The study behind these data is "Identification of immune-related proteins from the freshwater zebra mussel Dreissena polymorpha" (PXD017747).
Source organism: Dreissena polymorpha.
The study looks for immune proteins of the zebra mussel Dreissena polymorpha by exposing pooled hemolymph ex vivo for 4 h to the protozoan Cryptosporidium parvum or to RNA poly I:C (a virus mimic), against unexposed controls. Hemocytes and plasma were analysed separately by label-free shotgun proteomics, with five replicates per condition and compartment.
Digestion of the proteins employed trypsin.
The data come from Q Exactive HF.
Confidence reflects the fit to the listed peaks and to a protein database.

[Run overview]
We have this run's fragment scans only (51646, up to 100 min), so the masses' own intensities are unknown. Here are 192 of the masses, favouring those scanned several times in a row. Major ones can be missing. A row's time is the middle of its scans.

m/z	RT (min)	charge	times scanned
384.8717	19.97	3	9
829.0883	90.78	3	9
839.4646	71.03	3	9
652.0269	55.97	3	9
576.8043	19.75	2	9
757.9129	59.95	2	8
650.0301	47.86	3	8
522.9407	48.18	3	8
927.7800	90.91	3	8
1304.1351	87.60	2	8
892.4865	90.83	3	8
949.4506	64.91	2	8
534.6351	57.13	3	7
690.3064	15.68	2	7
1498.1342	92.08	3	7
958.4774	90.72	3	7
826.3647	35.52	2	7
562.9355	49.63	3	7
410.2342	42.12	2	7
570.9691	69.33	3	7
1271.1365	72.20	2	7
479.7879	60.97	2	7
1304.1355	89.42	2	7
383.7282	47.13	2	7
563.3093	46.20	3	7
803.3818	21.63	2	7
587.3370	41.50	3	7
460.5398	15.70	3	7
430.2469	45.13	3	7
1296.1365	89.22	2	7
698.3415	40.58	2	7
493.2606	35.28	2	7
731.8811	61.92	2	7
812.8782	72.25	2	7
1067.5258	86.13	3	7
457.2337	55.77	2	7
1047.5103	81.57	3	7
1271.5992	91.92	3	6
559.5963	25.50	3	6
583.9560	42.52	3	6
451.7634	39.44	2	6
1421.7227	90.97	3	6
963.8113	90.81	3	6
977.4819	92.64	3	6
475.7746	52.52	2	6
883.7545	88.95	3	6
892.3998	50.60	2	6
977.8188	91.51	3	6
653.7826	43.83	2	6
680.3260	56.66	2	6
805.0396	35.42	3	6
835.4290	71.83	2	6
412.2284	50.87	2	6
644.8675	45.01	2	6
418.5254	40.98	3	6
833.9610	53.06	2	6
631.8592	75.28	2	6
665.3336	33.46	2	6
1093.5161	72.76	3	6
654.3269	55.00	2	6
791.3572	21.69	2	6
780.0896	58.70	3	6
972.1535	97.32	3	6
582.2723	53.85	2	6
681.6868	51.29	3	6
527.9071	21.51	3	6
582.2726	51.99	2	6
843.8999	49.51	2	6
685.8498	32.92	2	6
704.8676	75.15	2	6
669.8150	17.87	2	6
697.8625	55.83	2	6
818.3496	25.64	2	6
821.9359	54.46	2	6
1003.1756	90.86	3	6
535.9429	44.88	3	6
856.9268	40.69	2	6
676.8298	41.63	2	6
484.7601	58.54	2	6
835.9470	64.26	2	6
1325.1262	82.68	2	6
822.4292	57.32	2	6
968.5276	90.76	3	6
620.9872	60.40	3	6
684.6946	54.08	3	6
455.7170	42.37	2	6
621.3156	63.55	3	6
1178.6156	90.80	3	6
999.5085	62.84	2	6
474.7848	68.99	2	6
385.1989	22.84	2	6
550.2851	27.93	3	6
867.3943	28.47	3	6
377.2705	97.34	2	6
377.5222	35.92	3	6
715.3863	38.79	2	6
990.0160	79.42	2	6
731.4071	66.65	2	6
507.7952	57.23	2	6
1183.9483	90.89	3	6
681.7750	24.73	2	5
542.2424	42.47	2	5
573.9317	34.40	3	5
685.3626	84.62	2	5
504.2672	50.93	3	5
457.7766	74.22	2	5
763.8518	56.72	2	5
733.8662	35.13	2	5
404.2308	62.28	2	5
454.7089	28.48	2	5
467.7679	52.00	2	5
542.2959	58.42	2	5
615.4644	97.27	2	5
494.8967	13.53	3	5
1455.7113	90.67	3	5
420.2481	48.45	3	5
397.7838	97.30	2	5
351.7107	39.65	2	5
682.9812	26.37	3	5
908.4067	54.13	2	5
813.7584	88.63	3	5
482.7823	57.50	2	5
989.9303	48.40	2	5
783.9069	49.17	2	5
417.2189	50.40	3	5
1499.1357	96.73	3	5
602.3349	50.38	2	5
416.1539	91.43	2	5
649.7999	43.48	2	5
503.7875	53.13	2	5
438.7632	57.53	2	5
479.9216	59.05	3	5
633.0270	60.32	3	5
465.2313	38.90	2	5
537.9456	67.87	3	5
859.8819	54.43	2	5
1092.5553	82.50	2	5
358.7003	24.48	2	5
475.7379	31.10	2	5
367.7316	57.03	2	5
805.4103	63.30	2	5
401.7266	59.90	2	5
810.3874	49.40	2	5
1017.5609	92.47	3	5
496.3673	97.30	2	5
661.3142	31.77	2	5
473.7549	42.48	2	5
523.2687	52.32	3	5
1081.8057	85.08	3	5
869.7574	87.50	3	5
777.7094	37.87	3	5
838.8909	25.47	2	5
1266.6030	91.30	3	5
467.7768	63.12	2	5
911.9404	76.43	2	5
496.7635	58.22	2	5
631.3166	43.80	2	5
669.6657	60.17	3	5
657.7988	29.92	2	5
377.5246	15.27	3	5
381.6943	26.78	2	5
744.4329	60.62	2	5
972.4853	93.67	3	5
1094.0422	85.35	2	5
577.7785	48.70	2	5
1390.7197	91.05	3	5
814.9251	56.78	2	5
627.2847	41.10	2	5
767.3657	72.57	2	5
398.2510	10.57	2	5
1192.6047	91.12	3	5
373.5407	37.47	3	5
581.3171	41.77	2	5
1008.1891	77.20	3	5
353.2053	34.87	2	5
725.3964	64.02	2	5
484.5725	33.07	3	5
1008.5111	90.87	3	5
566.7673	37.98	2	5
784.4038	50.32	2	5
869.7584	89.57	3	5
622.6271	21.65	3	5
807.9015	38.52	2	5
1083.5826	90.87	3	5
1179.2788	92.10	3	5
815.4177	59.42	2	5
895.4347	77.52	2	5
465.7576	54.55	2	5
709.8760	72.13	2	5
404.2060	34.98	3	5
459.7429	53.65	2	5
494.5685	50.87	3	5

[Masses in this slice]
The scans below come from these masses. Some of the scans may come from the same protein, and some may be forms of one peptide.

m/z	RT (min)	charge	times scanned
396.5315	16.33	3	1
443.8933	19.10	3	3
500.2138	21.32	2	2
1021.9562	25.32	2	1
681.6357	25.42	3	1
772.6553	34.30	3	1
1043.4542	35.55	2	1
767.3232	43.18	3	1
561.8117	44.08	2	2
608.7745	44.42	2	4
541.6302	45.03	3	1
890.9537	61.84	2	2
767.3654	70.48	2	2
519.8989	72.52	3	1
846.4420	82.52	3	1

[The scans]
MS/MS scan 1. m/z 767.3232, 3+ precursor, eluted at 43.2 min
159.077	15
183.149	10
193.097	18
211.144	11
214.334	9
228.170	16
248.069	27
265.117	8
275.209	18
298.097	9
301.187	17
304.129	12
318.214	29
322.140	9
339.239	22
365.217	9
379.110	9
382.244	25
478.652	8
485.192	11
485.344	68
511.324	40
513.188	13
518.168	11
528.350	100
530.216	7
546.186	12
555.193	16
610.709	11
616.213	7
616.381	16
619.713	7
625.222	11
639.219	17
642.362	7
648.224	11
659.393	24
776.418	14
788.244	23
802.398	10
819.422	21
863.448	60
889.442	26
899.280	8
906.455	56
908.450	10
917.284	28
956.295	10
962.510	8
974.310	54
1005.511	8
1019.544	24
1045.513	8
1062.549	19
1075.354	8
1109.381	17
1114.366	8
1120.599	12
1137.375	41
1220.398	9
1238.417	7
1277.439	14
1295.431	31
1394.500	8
Putative peptide: GGTC[+57.0215]HC[+57.0215]DEGYTGVSC[+57.0215]MPLK[+43.0058]K
Est. probability: 0.90
Labelled peaks:
y2: 318.214
y4: 528.350
y5: 659.393
y6: 819.422
y7: 906.455
y8: 1005.511
y9: 1062.549
b5: 513.188
b7: 788.244
b8: 917.284
b9: 974.310
b10: 1137.375
b11: 1238.417
b11^2: 619.713
b12: 1295.431
b12^2: 648.224
b13: 1394.500
y2-NH3: 301.187
y4-NH3: 511.324
y5-NH3: 642.362
y6-NH3: 802.398
y9-NH3: 1045.513
b8-H2O: 899.280
b9-H2O: 956.295
b9-H2O^2: 478.652
b11-H2O: 1220.398
b11-H2O^2: 610.709
b12-H2O: 1277.439
b12-H2O^2: 639.219
a5: 485.192
a10: 1109.381
int(GT): 159.077
int(PL-CO): 183.149
int(PL): 211.144
int(SC[+57.0215]): 248.069
int(YT): 265.117
int(C[+57.0215]H): 298.097
int(GYT-H2O): 304.129
int(GYT): 322.140
int(SC[+57.0215]M): 379.110
int(PLK[+43.0058]): 382.244

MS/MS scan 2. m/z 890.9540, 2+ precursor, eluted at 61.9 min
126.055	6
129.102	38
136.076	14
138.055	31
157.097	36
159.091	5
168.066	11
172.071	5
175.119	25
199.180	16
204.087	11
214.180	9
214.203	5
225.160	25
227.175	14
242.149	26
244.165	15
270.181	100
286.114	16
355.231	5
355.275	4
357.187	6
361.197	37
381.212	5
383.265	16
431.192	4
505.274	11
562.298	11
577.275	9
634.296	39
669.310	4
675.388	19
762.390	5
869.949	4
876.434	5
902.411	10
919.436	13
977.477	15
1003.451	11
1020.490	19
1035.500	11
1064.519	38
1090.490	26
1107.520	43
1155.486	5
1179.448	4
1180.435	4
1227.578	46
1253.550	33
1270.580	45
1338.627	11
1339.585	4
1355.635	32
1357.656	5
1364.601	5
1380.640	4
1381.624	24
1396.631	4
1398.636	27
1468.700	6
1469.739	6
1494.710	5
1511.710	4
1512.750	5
Putative peptide: GVLLQYSTNK[+43.0058]GSEWR
Est. probability: 0.85
Labelled peaks:
y1: 175.119
y2: 361.197
y4: 577.275
y5: 634.296
y7: 919.436
y8: 1020.490
y9: 1107.520
y10: 1270.580
y11: 1398.636
y12: 1511.710
b2: 157.097
b3: 270.181
b4: 383.265
y7-NH3: 902.411
y8-NH3: 1003.451
y9-NH3: 1090.490
y10-NH3: 1253.550
y11-H2O: 1380.640
y11-NH3: 1381.624
y12-NH3: 1494.710
a2: 129.102
int(LL-CO): 199.180
int(LL): 227.175
int(LQ): 242.149
int(LLQ): 355.231
imm Y: 136.076
imm W: 159.091

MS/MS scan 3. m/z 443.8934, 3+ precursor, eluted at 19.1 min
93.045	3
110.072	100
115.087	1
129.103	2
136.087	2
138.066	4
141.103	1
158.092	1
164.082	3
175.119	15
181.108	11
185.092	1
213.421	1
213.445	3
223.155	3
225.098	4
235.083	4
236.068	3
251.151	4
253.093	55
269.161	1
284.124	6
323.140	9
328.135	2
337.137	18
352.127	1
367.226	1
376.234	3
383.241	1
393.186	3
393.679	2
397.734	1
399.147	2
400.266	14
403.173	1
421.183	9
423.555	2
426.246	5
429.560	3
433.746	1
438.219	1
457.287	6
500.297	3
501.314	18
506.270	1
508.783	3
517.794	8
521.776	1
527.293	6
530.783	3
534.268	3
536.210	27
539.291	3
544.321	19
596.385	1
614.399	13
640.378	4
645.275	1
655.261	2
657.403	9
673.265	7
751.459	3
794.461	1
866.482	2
Putative peptide: HDPADHLTPK[+43.0058]R
Est. probability: 0.70
Labelled peaks:
y1: 175.119
y4: 544.321
y5: 657.403
y6: 794.461
y6^2: 397.734
y9^2: 539.291
b2: 253.093
b4: 421.183
b5: 536.210
b6: 673.265
b6^2: 337.137
b7^2: 393.679
y1-NH3: 158.092
y3-NH3: 426.246
y4-NH3: 527.293
y5-NH3: 640.378
y9-NH3^2: 530.783
b2-H2O: 235.083
b4-H2O: 403.173
b6-H2O: 655.261
b6-H2O^2: 328.135
a2: 225.098
a4: 393.186
a6: 645.275
p-NH3^3: 438.219
int(HL-CO): 223.155
int(HL): 251.151
int(PK[+43.0058]): 269.161
int(DPA): 284.124
int(DPAD): 399.147
int(PADHL): 534.268
imm H: 110.072

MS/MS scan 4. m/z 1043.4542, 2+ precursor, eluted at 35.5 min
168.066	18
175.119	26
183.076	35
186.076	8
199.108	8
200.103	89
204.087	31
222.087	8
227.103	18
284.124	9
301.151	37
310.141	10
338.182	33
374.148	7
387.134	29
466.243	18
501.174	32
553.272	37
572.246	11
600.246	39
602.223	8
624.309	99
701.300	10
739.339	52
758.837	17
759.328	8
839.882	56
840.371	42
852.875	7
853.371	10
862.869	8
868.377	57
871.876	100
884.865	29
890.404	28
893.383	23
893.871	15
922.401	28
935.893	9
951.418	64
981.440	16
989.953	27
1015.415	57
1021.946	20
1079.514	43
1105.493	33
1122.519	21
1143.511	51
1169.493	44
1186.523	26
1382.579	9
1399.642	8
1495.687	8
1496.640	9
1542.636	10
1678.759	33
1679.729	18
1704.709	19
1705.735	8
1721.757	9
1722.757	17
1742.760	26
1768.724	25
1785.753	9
Putative peptide: AQTPEC[+57.0215]NVK[+43.0058]M[+15.9949]EDASQYR
Est. probability: 0.90
Labelled peaks:
y1: 175.119
y2: 338.182
y3: 466.243
y4: 553.272
y5: 624.309
y6: 739.339
y7: 868.377
y8: 1015.415
y9: 1186.523
y11: 1399.642
y14: 1785.753
y14^2: 893.383
b2: 200.103
b3: 301.151
y8-CH4SO: 951.418
y9-CH4SO: 1122.519
y9-NH3: 1169.493
y12-NH3: 1542.636
y14-CH4SO: 1721.757
y14-NH3: 1768.724
y14-NH3^2: 884.865
b2-NH3: 183.076
b3-NH3: 284.124
int(TP): 199.108
int(PE): 227.103
int(C[+57.0215]NV): 374.148
int(PEC[+57.0215]): 387.134
int(PEC[+57.0215]N): 501.174
int(PEC[+57.0215]NV): 600.246
y14-CH4SO M+1: 1722.757

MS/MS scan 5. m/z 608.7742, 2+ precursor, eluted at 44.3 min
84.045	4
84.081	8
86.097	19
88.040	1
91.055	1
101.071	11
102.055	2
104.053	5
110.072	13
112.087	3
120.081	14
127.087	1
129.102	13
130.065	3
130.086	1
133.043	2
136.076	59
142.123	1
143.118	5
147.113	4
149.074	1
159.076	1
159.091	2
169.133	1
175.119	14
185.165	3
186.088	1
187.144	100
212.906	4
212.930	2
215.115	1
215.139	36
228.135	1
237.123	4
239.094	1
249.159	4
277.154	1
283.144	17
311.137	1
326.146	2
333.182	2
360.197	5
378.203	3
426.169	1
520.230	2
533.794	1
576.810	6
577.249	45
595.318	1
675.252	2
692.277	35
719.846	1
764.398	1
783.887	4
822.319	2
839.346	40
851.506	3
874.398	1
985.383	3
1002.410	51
Putative peptide: TLYFN[+0.9840]GC[+57.0215]GQR
Est. probability: 0.99
Labelled peaks:
y1: 175.119
y3: 360.197
y4: 520.230
y5: 577.249
y6: 692.277
y7: 839.346
y8: 1002.410
b2: 215.139
b3: 378.203
y6-NH3: 675.252
y7-NH3: 822.319
y8-NH3: 985.383
a2: 187.144
int(GQ): 186.088
int(LY-CO): 249.159
int(LY): 277.154
int(YF-CO): 283.144
int(YF): 311.137
int(YFN[+0.9840]): 426.169
imm Q-NH3: 84.045
imm L/I: 86.097
imm Q: 101.071
imm R-NH3: 112.087
imm F: 120.081
imm C(cam): 133.043
imm Y: 136.076

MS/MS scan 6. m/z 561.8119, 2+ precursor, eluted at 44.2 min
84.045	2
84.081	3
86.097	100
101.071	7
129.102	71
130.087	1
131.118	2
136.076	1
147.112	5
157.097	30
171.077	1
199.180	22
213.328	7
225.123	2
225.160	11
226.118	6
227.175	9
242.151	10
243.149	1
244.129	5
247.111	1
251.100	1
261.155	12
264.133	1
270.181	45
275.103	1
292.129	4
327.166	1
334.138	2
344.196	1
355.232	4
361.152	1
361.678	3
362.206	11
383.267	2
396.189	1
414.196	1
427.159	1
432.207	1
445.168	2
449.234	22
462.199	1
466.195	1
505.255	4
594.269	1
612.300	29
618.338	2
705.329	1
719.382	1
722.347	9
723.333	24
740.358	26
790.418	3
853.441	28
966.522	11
Relative to scan 2, this peptide measures about 658.28 Da lighter. Recurring here: that scan's b2, b3 and b4. Moved by the same mass: scan 2's y7 to 261.155 (y2 here), y8 to 362.206 (y3 here), y9 to 449.234 (y4 here), y10 to 612.300 (y5 here), y11 to 740.358 (y6 here).
Putative peptide: GVLLQYSTNK
Est. probability: 0.99
Labelled peaks:
y1: 147.112
y2: 261.155
y3: 362.206
y4: 449.234
y5: 612.300
y6: 740.358
y7: 853.441
y8: 966.522
b2: 157.097
b3: 270.181
b4: 383.267
y1-NH3: 130.087
y2-NH3: 244.129
y3-H2O: 344.196
y4-NH3: 432.207
y6-H2O: 722.347
y6-NH3: 723.333
y6-H2O^2: 361.678
a2: 129.102
int(LL-CO): 199.180
int(LL): 227.175
int(LQ): 242.151
int(QY-CO): 264.133
int(QY): 292.129
int(LLQ): 355.232
int(YSTN): 466.195
imm Q-NH3: 84.045
imm K-NH3: 84.081
imm L/I: 86.097
imm Q: 101.071
imm Y: 136.076

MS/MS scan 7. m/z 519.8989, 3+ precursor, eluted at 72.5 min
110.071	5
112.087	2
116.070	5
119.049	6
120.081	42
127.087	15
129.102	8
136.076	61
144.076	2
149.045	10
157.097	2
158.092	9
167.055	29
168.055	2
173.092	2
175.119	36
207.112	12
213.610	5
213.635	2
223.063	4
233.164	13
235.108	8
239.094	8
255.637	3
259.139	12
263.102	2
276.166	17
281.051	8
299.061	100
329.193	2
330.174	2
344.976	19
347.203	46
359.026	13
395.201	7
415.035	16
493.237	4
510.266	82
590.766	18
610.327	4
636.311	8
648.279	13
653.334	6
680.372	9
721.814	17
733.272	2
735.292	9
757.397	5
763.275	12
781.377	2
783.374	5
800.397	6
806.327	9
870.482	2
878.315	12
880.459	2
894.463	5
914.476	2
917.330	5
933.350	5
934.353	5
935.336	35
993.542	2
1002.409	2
Putative peptide: IFDSFEDGIYATR plus an aluminium ion in place of three protons (+23.958 Da), site not determined
Est. probability: 0.90
Labelled peaks:
y1: 175.119
y2: 276.166
y3: 347.203
y4: 510.266
y4^2: 255.637
y6: 680.372
b7: 878.315
b8: 935.336
y1-NH3: 158.092
y2-NH3: 259.139
y3-H2O: 329.193
y3-NH3: 330.174
y4-NH3: 493.237
b8-H2O: 917.330
a2: 233.164
int(AT): 173.092
int(SF-CO): 207.112
int(SF): 235.108
imm R-NH3: 112.087
imm F: 120.081
imm Y: 136.076

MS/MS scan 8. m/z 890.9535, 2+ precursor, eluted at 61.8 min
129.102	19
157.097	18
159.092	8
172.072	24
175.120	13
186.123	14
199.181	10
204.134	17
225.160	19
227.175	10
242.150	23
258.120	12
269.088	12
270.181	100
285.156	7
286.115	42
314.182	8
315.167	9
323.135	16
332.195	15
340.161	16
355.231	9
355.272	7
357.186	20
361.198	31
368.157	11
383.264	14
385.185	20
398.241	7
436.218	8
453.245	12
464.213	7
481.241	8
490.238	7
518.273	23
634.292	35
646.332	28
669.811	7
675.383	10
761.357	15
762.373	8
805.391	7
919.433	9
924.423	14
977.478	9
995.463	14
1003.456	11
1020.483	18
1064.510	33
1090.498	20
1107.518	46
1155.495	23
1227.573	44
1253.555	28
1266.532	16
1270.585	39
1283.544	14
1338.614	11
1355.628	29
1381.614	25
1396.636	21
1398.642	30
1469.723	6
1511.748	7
Same precursor as scan 2 and at about the same time. Recurring here: that scan's y1, y2, y5, y7, y8, y9, y10 and y11.
Putative peptide: GVLLQYSTNK[+43.0058]GSEWR
Est. probability: 0.90
Labelled peaks:
y1: 175.120
y2: 361.198
y3: 490.238
y5: 634.292
y6: 805.391
y7: 919.433
y8: 1020.483
y9: 1107.518
y10: 1270.585
y11: 1398.642
y12: 1511.748
b2: 157.097
b3: 270.181
b4: 383.264
b12^2: 646.332
y8-NH3: 1003.456
y9-NH3: 1090.498
y10-NH3: 1253.555
y11-NH3: 1381.614
a2: 129.102
a4: 355.272
int(LL-CO): 199.181
int(LL): 227.175
int(LQ): 242.150
int(LLQ): 355.231
imm W: 159.092

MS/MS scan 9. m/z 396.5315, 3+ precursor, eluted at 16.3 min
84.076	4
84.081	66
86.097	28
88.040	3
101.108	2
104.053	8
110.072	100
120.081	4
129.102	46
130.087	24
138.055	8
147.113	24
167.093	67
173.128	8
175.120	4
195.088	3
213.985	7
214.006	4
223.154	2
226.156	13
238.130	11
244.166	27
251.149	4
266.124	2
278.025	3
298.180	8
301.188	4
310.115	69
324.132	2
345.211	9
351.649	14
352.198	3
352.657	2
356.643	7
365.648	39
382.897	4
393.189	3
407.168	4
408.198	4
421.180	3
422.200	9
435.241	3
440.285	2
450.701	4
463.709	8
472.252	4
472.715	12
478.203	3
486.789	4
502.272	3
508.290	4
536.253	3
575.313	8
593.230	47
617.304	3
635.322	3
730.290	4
Putative peptide: H[+57.0215]DPADHLTPK
Est. probability: 0.85
Labelled peaks:
y1: 147.113
y2: 244.166
y3: 345.211
y5^2: 298.180
b2: 310.115
b3: 407.168
b4: 478.203
b5: 593.230
b6: 730.290
b6^2: 365.648
b8^2: 472.715
y1-H2O: 129.102
y1-NH3: 130.087
y2-H2O: 226.156
y4-H2O: 440.285
b6-H2O^2: 356.643
b8-H2O^2: 463.709
a1: 167.093
int(HL-CO): 223.154
int(HL): 251.149
int(ADH): 324.132
int(HLT): 352.198
int(PADH): 421.180
imm K-NH3: 84.081
imm L/I: 86.097
imm D: 88.040
imm K: 101.108
imm H: 110.072

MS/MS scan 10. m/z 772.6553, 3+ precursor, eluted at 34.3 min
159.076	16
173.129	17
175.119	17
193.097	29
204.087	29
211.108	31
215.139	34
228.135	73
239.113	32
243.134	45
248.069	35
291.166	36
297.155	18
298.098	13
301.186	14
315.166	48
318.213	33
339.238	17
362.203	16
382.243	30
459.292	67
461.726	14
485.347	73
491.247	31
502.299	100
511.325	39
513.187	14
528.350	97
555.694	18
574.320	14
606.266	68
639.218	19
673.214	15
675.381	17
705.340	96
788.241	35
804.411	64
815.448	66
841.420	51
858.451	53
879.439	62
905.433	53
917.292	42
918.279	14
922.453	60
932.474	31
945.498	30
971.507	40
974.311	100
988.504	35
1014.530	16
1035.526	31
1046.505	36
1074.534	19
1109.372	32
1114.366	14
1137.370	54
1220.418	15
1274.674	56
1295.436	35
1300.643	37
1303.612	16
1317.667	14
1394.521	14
Against scan 1, the neutral mass is about 16.00 Da heavier. Recurring here: that scan's b7, b8, b9, b10, b12, b13, y2 and y4. Shifted by that mass: scan 1's y5 to 675.381, y7 to 922.453.
Putative peptide: GGTC[+57.0215]HC[+57.0215]DEGYTGVSC[+57.0215]M[+15.9949]PLK[+43.0058]K
Est. probability: 0.85
Other candidates: GGTC[+57.0215]HC[+57.0215]DEGYTGVSC[+57.0215]M[+15.9949]PLKK[+43.0058], probability 0.05
Labelled peaks for the leading candidate:
y2: 318.213
y4: 528.350
y5: 675.381
y7: 922.453
y7^2: 461.726
b5: 513.187
b6: 673.214
b7: 788.241
b8: 917.292
b9: 974.311
b10: 1137.370
b12: 1295.436
b13: 1394.521
y2-NH3: 301.186
y4-NH3: 511.325
y7-CH4SO: 858.451
y7-NH3: 905.433
b11-H2O: 1220.418
b12-H2O^2: 639.218
a10: 1109.372
int(PLK[+43.0058]): 382.243

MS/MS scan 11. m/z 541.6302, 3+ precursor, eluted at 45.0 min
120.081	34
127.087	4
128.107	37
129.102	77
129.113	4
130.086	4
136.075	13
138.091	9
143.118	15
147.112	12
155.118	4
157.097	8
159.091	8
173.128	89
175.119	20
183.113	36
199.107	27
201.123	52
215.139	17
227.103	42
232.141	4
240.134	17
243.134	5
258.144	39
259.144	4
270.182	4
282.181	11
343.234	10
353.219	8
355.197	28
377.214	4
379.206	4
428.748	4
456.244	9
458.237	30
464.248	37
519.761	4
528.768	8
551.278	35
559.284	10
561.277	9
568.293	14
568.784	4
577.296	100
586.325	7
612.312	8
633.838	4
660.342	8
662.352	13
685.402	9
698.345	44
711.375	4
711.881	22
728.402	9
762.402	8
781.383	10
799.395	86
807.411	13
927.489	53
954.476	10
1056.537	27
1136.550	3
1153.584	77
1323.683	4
Putative peptide: VTVGLPEKTFSSTTR
Est. probability: 0.99
Labelled peaks:
y1: 175.119
y3: 377.214
y4: 464.248
y5: 551.278
y6: 698.345
y7: 799.395
y8: 927.489
y9: 1056.537
y9^2: 528.768
y10: 1153.584
y10^2: 577.296
y11^2: 633.838
y12: 1323.683
y12^2: 662.352
y13^2: 711.881
y14^2: 762.402
b2: 201.123
y2-NH3: 259.144
y7-H2O: 781.383
y9-H2O^2: 519.761
y10-NH3: 1136.550
y10-H2O^2: 568.293
y10-NH3^2: 568.784
b2-H2O: 183.113
b3-H2O: 282.181
a2: 173.128
int(VG-CO): 129.102
int(VG): 157.097
int(PE-CO): 199.107
int(PE): 227.103
int(EK-H2O): 240.134
int(EK): 258.144
int(VGL): 270.182
int(PEK): 355.197
int(PEKT): 456.244
imm F: 120.081
imm R: 129.113

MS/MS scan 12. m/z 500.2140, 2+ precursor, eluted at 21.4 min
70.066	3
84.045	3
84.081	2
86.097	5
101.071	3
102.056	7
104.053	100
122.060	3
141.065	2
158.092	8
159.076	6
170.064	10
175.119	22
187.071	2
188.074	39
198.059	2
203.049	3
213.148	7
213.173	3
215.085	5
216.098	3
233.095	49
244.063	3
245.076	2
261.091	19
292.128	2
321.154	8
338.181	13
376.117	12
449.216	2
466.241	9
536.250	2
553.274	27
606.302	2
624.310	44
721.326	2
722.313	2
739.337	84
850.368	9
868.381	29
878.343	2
Compared with scan 4, the neutral mass is about 1086.48 Da lighter. Shared peaks include that scan's y1, y2, y3, y4, y5, y6 and y7.
Putative peptide: MEDASQYR
Est. probability: 0.99
Labelled peaks:
y1: 175.119
y2: 338.181
y3: 466.241
y4: 553.274
y5: 624.310
y6: 739.337
y7: 868.381
b2: 261.091
b3: 376.117
y1-NH3: 158.092
y2-NH3: 321.154
y3-NH3: 449.216
y4-NH3: 536.250
y5-H2O: 606.302
y6-H2O: 721.326
y6-NH3: 722.313
y7-H2O: 850.368
a2: 233.095
int(AS-H2O): 141.065
int(AS): 159.076
int(DA): 187.071
int(SQ): 216.098
int(ED): 245.076
int(QY): 292.128
imm E-H2O: 84.045
imm Q: 101.071
imm E: 102.056
imm M: 104.053

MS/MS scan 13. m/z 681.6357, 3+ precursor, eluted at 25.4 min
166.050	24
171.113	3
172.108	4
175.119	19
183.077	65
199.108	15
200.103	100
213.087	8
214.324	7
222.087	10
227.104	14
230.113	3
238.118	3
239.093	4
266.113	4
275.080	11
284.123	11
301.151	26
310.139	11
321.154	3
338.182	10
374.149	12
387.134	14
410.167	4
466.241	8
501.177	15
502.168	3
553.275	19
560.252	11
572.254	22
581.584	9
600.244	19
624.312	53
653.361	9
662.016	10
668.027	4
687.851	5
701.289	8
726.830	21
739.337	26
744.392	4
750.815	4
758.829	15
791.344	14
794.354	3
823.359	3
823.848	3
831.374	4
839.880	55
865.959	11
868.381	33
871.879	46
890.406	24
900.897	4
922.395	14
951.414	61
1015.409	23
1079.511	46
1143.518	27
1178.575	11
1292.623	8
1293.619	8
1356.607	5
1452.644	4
Against scan 4, the neutral mass is about 43.01 Da lighter. Recurring here: scan 4's y1, y2, y3, y4, y5, y6, y7 and y8. Shifted by that mass, divided by the ion's charge: scan 4's y9 to 1143.518, y11 to 1356.607, y14^2 to 871.879.
Putative peptide: AQTPEC[+57.0215]NVKM[+15.9949]EDASQYR
Est. probability: 0.99
Labelled peaks:
y1: 175.119
y2: 338.182
y3: 466.241
y4: 553.275
y5: 624.312
y6: 739.337
y7: 868.381
y8: 1015.409
y9: 1143.518
y9^2: 572.254
y11: 1356.607
y12^2: 758.829
y13^2: 823.359
y14^2: 871.879
y14^3: 581.584
y15^2: 922.395
b2: 200.103
b3: 301.151
y2-NH3: 321.154
y8-CH4SO: 951.414
y9-CH4SO: 1079.511
y10-CH4SO: 1178.575
y11-CH4SO: 1292.623
y12-CH4SO^2: 726.830
y14-CH4SO^2: 839.880
y15-CH4SO^2: 890.406
b2-NH3: 183.077
b3-NH3: 284.123
b12-H2O^2: 701.289
a2: 172.108
int(TP-CO): 171.113
int(TP): 199.108
int(PE): 227.104
int(QT): 230.113
int(C[+57.0215]N): 275.080
int(C[+57.0215]NV): 374.149
int(PEC[+57.0215]): 387.134
int(PEC[+57.0215]N): 501.177
int(PEC[+57.0215]NV): 600.244
y11-CH4SO M+1: 1293.619

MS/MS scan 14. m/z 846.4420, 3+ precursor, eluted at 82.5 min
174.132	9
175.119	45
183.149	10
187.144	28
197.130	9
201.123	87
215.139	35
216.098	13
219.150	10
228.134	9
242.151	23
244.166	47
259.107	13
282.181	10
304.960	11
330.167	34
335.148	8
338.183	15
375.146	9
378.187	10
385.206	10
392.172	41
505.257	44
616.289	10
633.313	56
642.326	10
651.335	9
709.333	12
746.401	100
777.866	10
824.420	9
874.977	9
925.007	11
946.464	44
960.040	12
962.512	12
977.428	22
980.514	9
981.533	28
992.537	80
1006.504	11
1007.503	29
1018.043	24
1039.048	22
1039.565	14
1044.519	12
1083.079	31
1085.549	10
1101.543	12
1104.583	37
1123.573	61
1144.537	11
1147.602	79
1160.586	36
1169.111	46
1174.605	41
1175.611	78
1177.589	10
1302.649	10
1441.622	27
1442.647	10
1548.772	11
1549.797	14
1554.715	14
Putative peptide: TVEMDLTRPSK[+43.0058]IMFVLQIGC[+57.0215]R
Est. probability: 0.90
Labelled peaks:
y1: 175.119
y2: 335.148
y3: 392.172
y4: 505.257
y5: 633.313
y6: 746.401
y8: 992.537
y9: 1123.573
y15^2: 925.007
y16^2: 981.533
y17^2: 1039.048
y18^2: 1104.583
y19^2: 1169.111
b2: 201.123
b3: 330.167
b8: 946.464
b11^2: 651.335
y3-NH3: 375.146
y5-NH3: 616.289
y19-NH3^2: 1160.586
b11-H2O^2: 642.326
int(LT-CO): 187.144
int(LT-H2O): 197.130
int(LT): 215.139
int(LQ): 242.151
int(MFV): 378.187

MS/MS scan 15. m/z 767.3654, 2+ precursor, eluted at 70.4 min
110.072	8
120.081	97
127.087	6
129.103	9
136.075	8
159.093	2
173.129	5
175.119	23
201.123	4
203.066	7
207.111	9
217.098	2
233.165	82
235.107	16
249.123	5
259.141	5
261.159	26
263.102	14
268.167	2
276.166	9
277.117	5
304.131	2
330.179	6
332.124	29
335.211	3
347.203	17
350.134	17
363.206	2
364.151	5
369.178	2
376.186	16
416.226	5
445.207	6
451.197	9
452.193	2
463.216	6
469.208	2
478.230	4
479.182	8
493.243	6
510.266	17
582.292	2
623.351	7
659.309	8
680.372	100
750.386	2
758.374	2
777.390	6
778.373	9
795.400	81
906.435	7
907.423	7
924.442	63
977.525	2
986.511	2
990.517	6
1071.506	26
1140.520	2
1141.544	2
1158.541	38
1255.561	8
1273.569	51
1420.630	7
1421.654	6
Compared with scan 7, this peptide measures about 23.96 Da lighter. Recurring here: scan 7's y1, y2, y3, y4 and y6.
Putative peptide: IFDSFEDGIYATR
Est. probability: 0.99
Labelled peaks:
y1: 175.119
y2: 276.166
y3: 347.203
y4: 510.266
y5: 623.351
y6: 680.372
y7: 795.400
y8: 924.442
y9: 1071.506
y10: 1158.541
y11: 1273.569
y12: 1420.630
b2: 261.159
b3: 376.186
b4: 463.216
y2-NH3: 259.141
y3-NH3: 330.179
y4-NH3: 493.243
y7-H2O: 777.390
y7-NH3: 778.373
y8-H2O: 906.435
y8-NH3: 907.423
y10-H2O: 1140.520
y11-H2O: 1255.561
b4-H2O: 445.207
a2: 233.165
int(DS): 203.066
int(SF-CO): 207.111
int(SF-H2O): 217.098
int(SF): 235.107
int(FE-CO): 249.123
int(FD): 263.102
int(FE): 277.117
int(FDS-H2O): 332.124
int(FDS): 350.134
int(SFE): 364.151
imm F: 120.081
imm Y: 136.075

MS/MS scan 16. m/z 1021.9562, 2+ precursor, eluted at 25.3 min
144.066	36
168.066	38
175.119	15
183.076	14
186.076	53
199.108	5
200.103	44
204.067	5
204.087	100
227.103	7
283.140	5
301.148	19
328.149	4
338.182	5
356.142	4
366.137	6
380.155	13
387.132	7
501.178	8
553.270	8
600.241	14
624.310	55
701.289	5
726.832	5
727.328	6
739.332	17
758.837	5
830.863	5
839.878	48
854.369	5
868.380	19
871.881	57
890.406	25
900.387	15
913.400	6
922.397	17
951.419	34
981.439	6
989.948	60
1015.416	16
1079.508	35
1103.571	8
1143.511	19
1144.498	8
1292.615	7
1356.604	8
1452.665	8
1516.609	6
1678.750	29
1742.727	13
Same neutral mass as scan 13, in a different charge state and at about the same time. The peaks in common include scan 13's y6, y7, y8, y9, y11, y12^2, y14^2 and y15^2.
Putative peptide: AQTPEC[+57.0215]NVKM[+15.9949]EDASQYR
Est. probability: 0.90
Labelled peaks:
y1: 175.119
y2: 338.182
y4: 553.270
y5: 624.310
y6: 739.332
y7: 868.380
y8: 1015.416
y9: 1143.511
y11: 1356.604
y12^2: 758.837
y14: 1742.727
y14^2: 871.881
y15^2: 922.397
b2: 200.103
b3: 301.148
b8: 900.387
y8-CH4SO: 951.419
y9-CH4SO: 1079.508
y11-CH4SO: 1292.615
y12-CH4SO^2: 726.832
y14-CH4SO: 1678.750
y14-CH4SO^2: 839.878
y15-CH4SO^2: 890.406
y15-H2O^2: 913.400
b2-NH3: 183.076
b3-H2O: 283.140
b12-H2O^2: 701.289
p-CH4SO^2: 989.948
int(TPE): 328.149
int(PEC[+57.0215]): 387.132
int(PEC[+57.0215]N): 501.178
int(PEC[+57.0215]NV): 600.241
y12-CH4SO^2 M+1: 727.328

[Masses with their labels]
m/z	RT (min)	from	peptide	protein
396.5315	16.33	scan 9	H[+57.0215]DPADHLTPK	Reelin (A0A9D4FR46)
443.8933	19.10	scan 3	HDPADHLTPK[+43.0058]R (uncertain)	Reelin (A0A9D4FR46), if the peptide is right
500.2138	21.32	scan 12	MEDASQYR	Reelin (A0A9D4FR46)
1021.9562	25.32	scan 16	AQTPEC[+57.0215]NVKM[+15.9949]EDASQYR	Reelin (A0A9D4FR46)
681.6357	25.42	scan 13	AQTPEC[+57.0215]NVKM[+15.9949]EDASQYR	Reelin (A0A9D4FR46)
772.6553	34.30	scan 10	GGTC[+57.0215]HC[+57.0215]DEGYTGVSC[+57.0215]M[+15.9949]PLK[+43.0058]K (site uncertain)	Reelin (A0A9D4FR46)
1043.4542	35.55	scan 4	AQTPEC[+57.0215]NVK[+43.0058]M[+15.9949]EDASQYR	Reelin (A0A9D4FR46)
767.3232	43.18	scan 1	GGTC[+57.0215]HC[+57.0215]DEGYTGVSC[+57.0215]MPLK[+43.0058]K	Reelin (A0A9D4FR46)
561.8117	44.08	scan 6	GVLLQYSTNK	Reelin (A0A9D4FR46)
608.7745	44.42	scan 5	TLYFN[+0.9840]GC[+57.0215]GQR	Reelin (A0A9D4FR46)
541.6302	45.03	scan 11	VTVGLPEKTFSSTTR	Reelin (A0A9D4FR46)
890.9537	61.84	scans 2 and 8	GVLLQYSTNK[+43.0058]GSEWR	Reelin (A0A9D4FR46)
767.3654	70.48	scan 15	IFDSFEDGIYATR	Reelin (A0A9D4FR46)
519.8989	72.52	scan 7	IFDSFEDGIYATR with an aluminium ion in place of three protons (+23.958 Da); the site is not settled	Reelin (A0A9D4FR46)
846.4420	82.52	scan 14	TVEMDLTRPSK[+43.0058]IMFVLQIGC[+57.0215]R	Reelin (A0A9D4FR46)

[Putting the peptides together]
- Scans 1, 2, 4, 5, 6, 7, 8, 9, 10, 11, 12, 13, 14, 15 and 16: 10 peptides of Reelin (DPMN_131701, A0A9D4FR46). These scans cover residues 2022-2036, 2074-2093, 2098-2110, 2134-2143, 2147-2199 and 2204-2213 of its 2271 residues. Scan 3 may belong here too.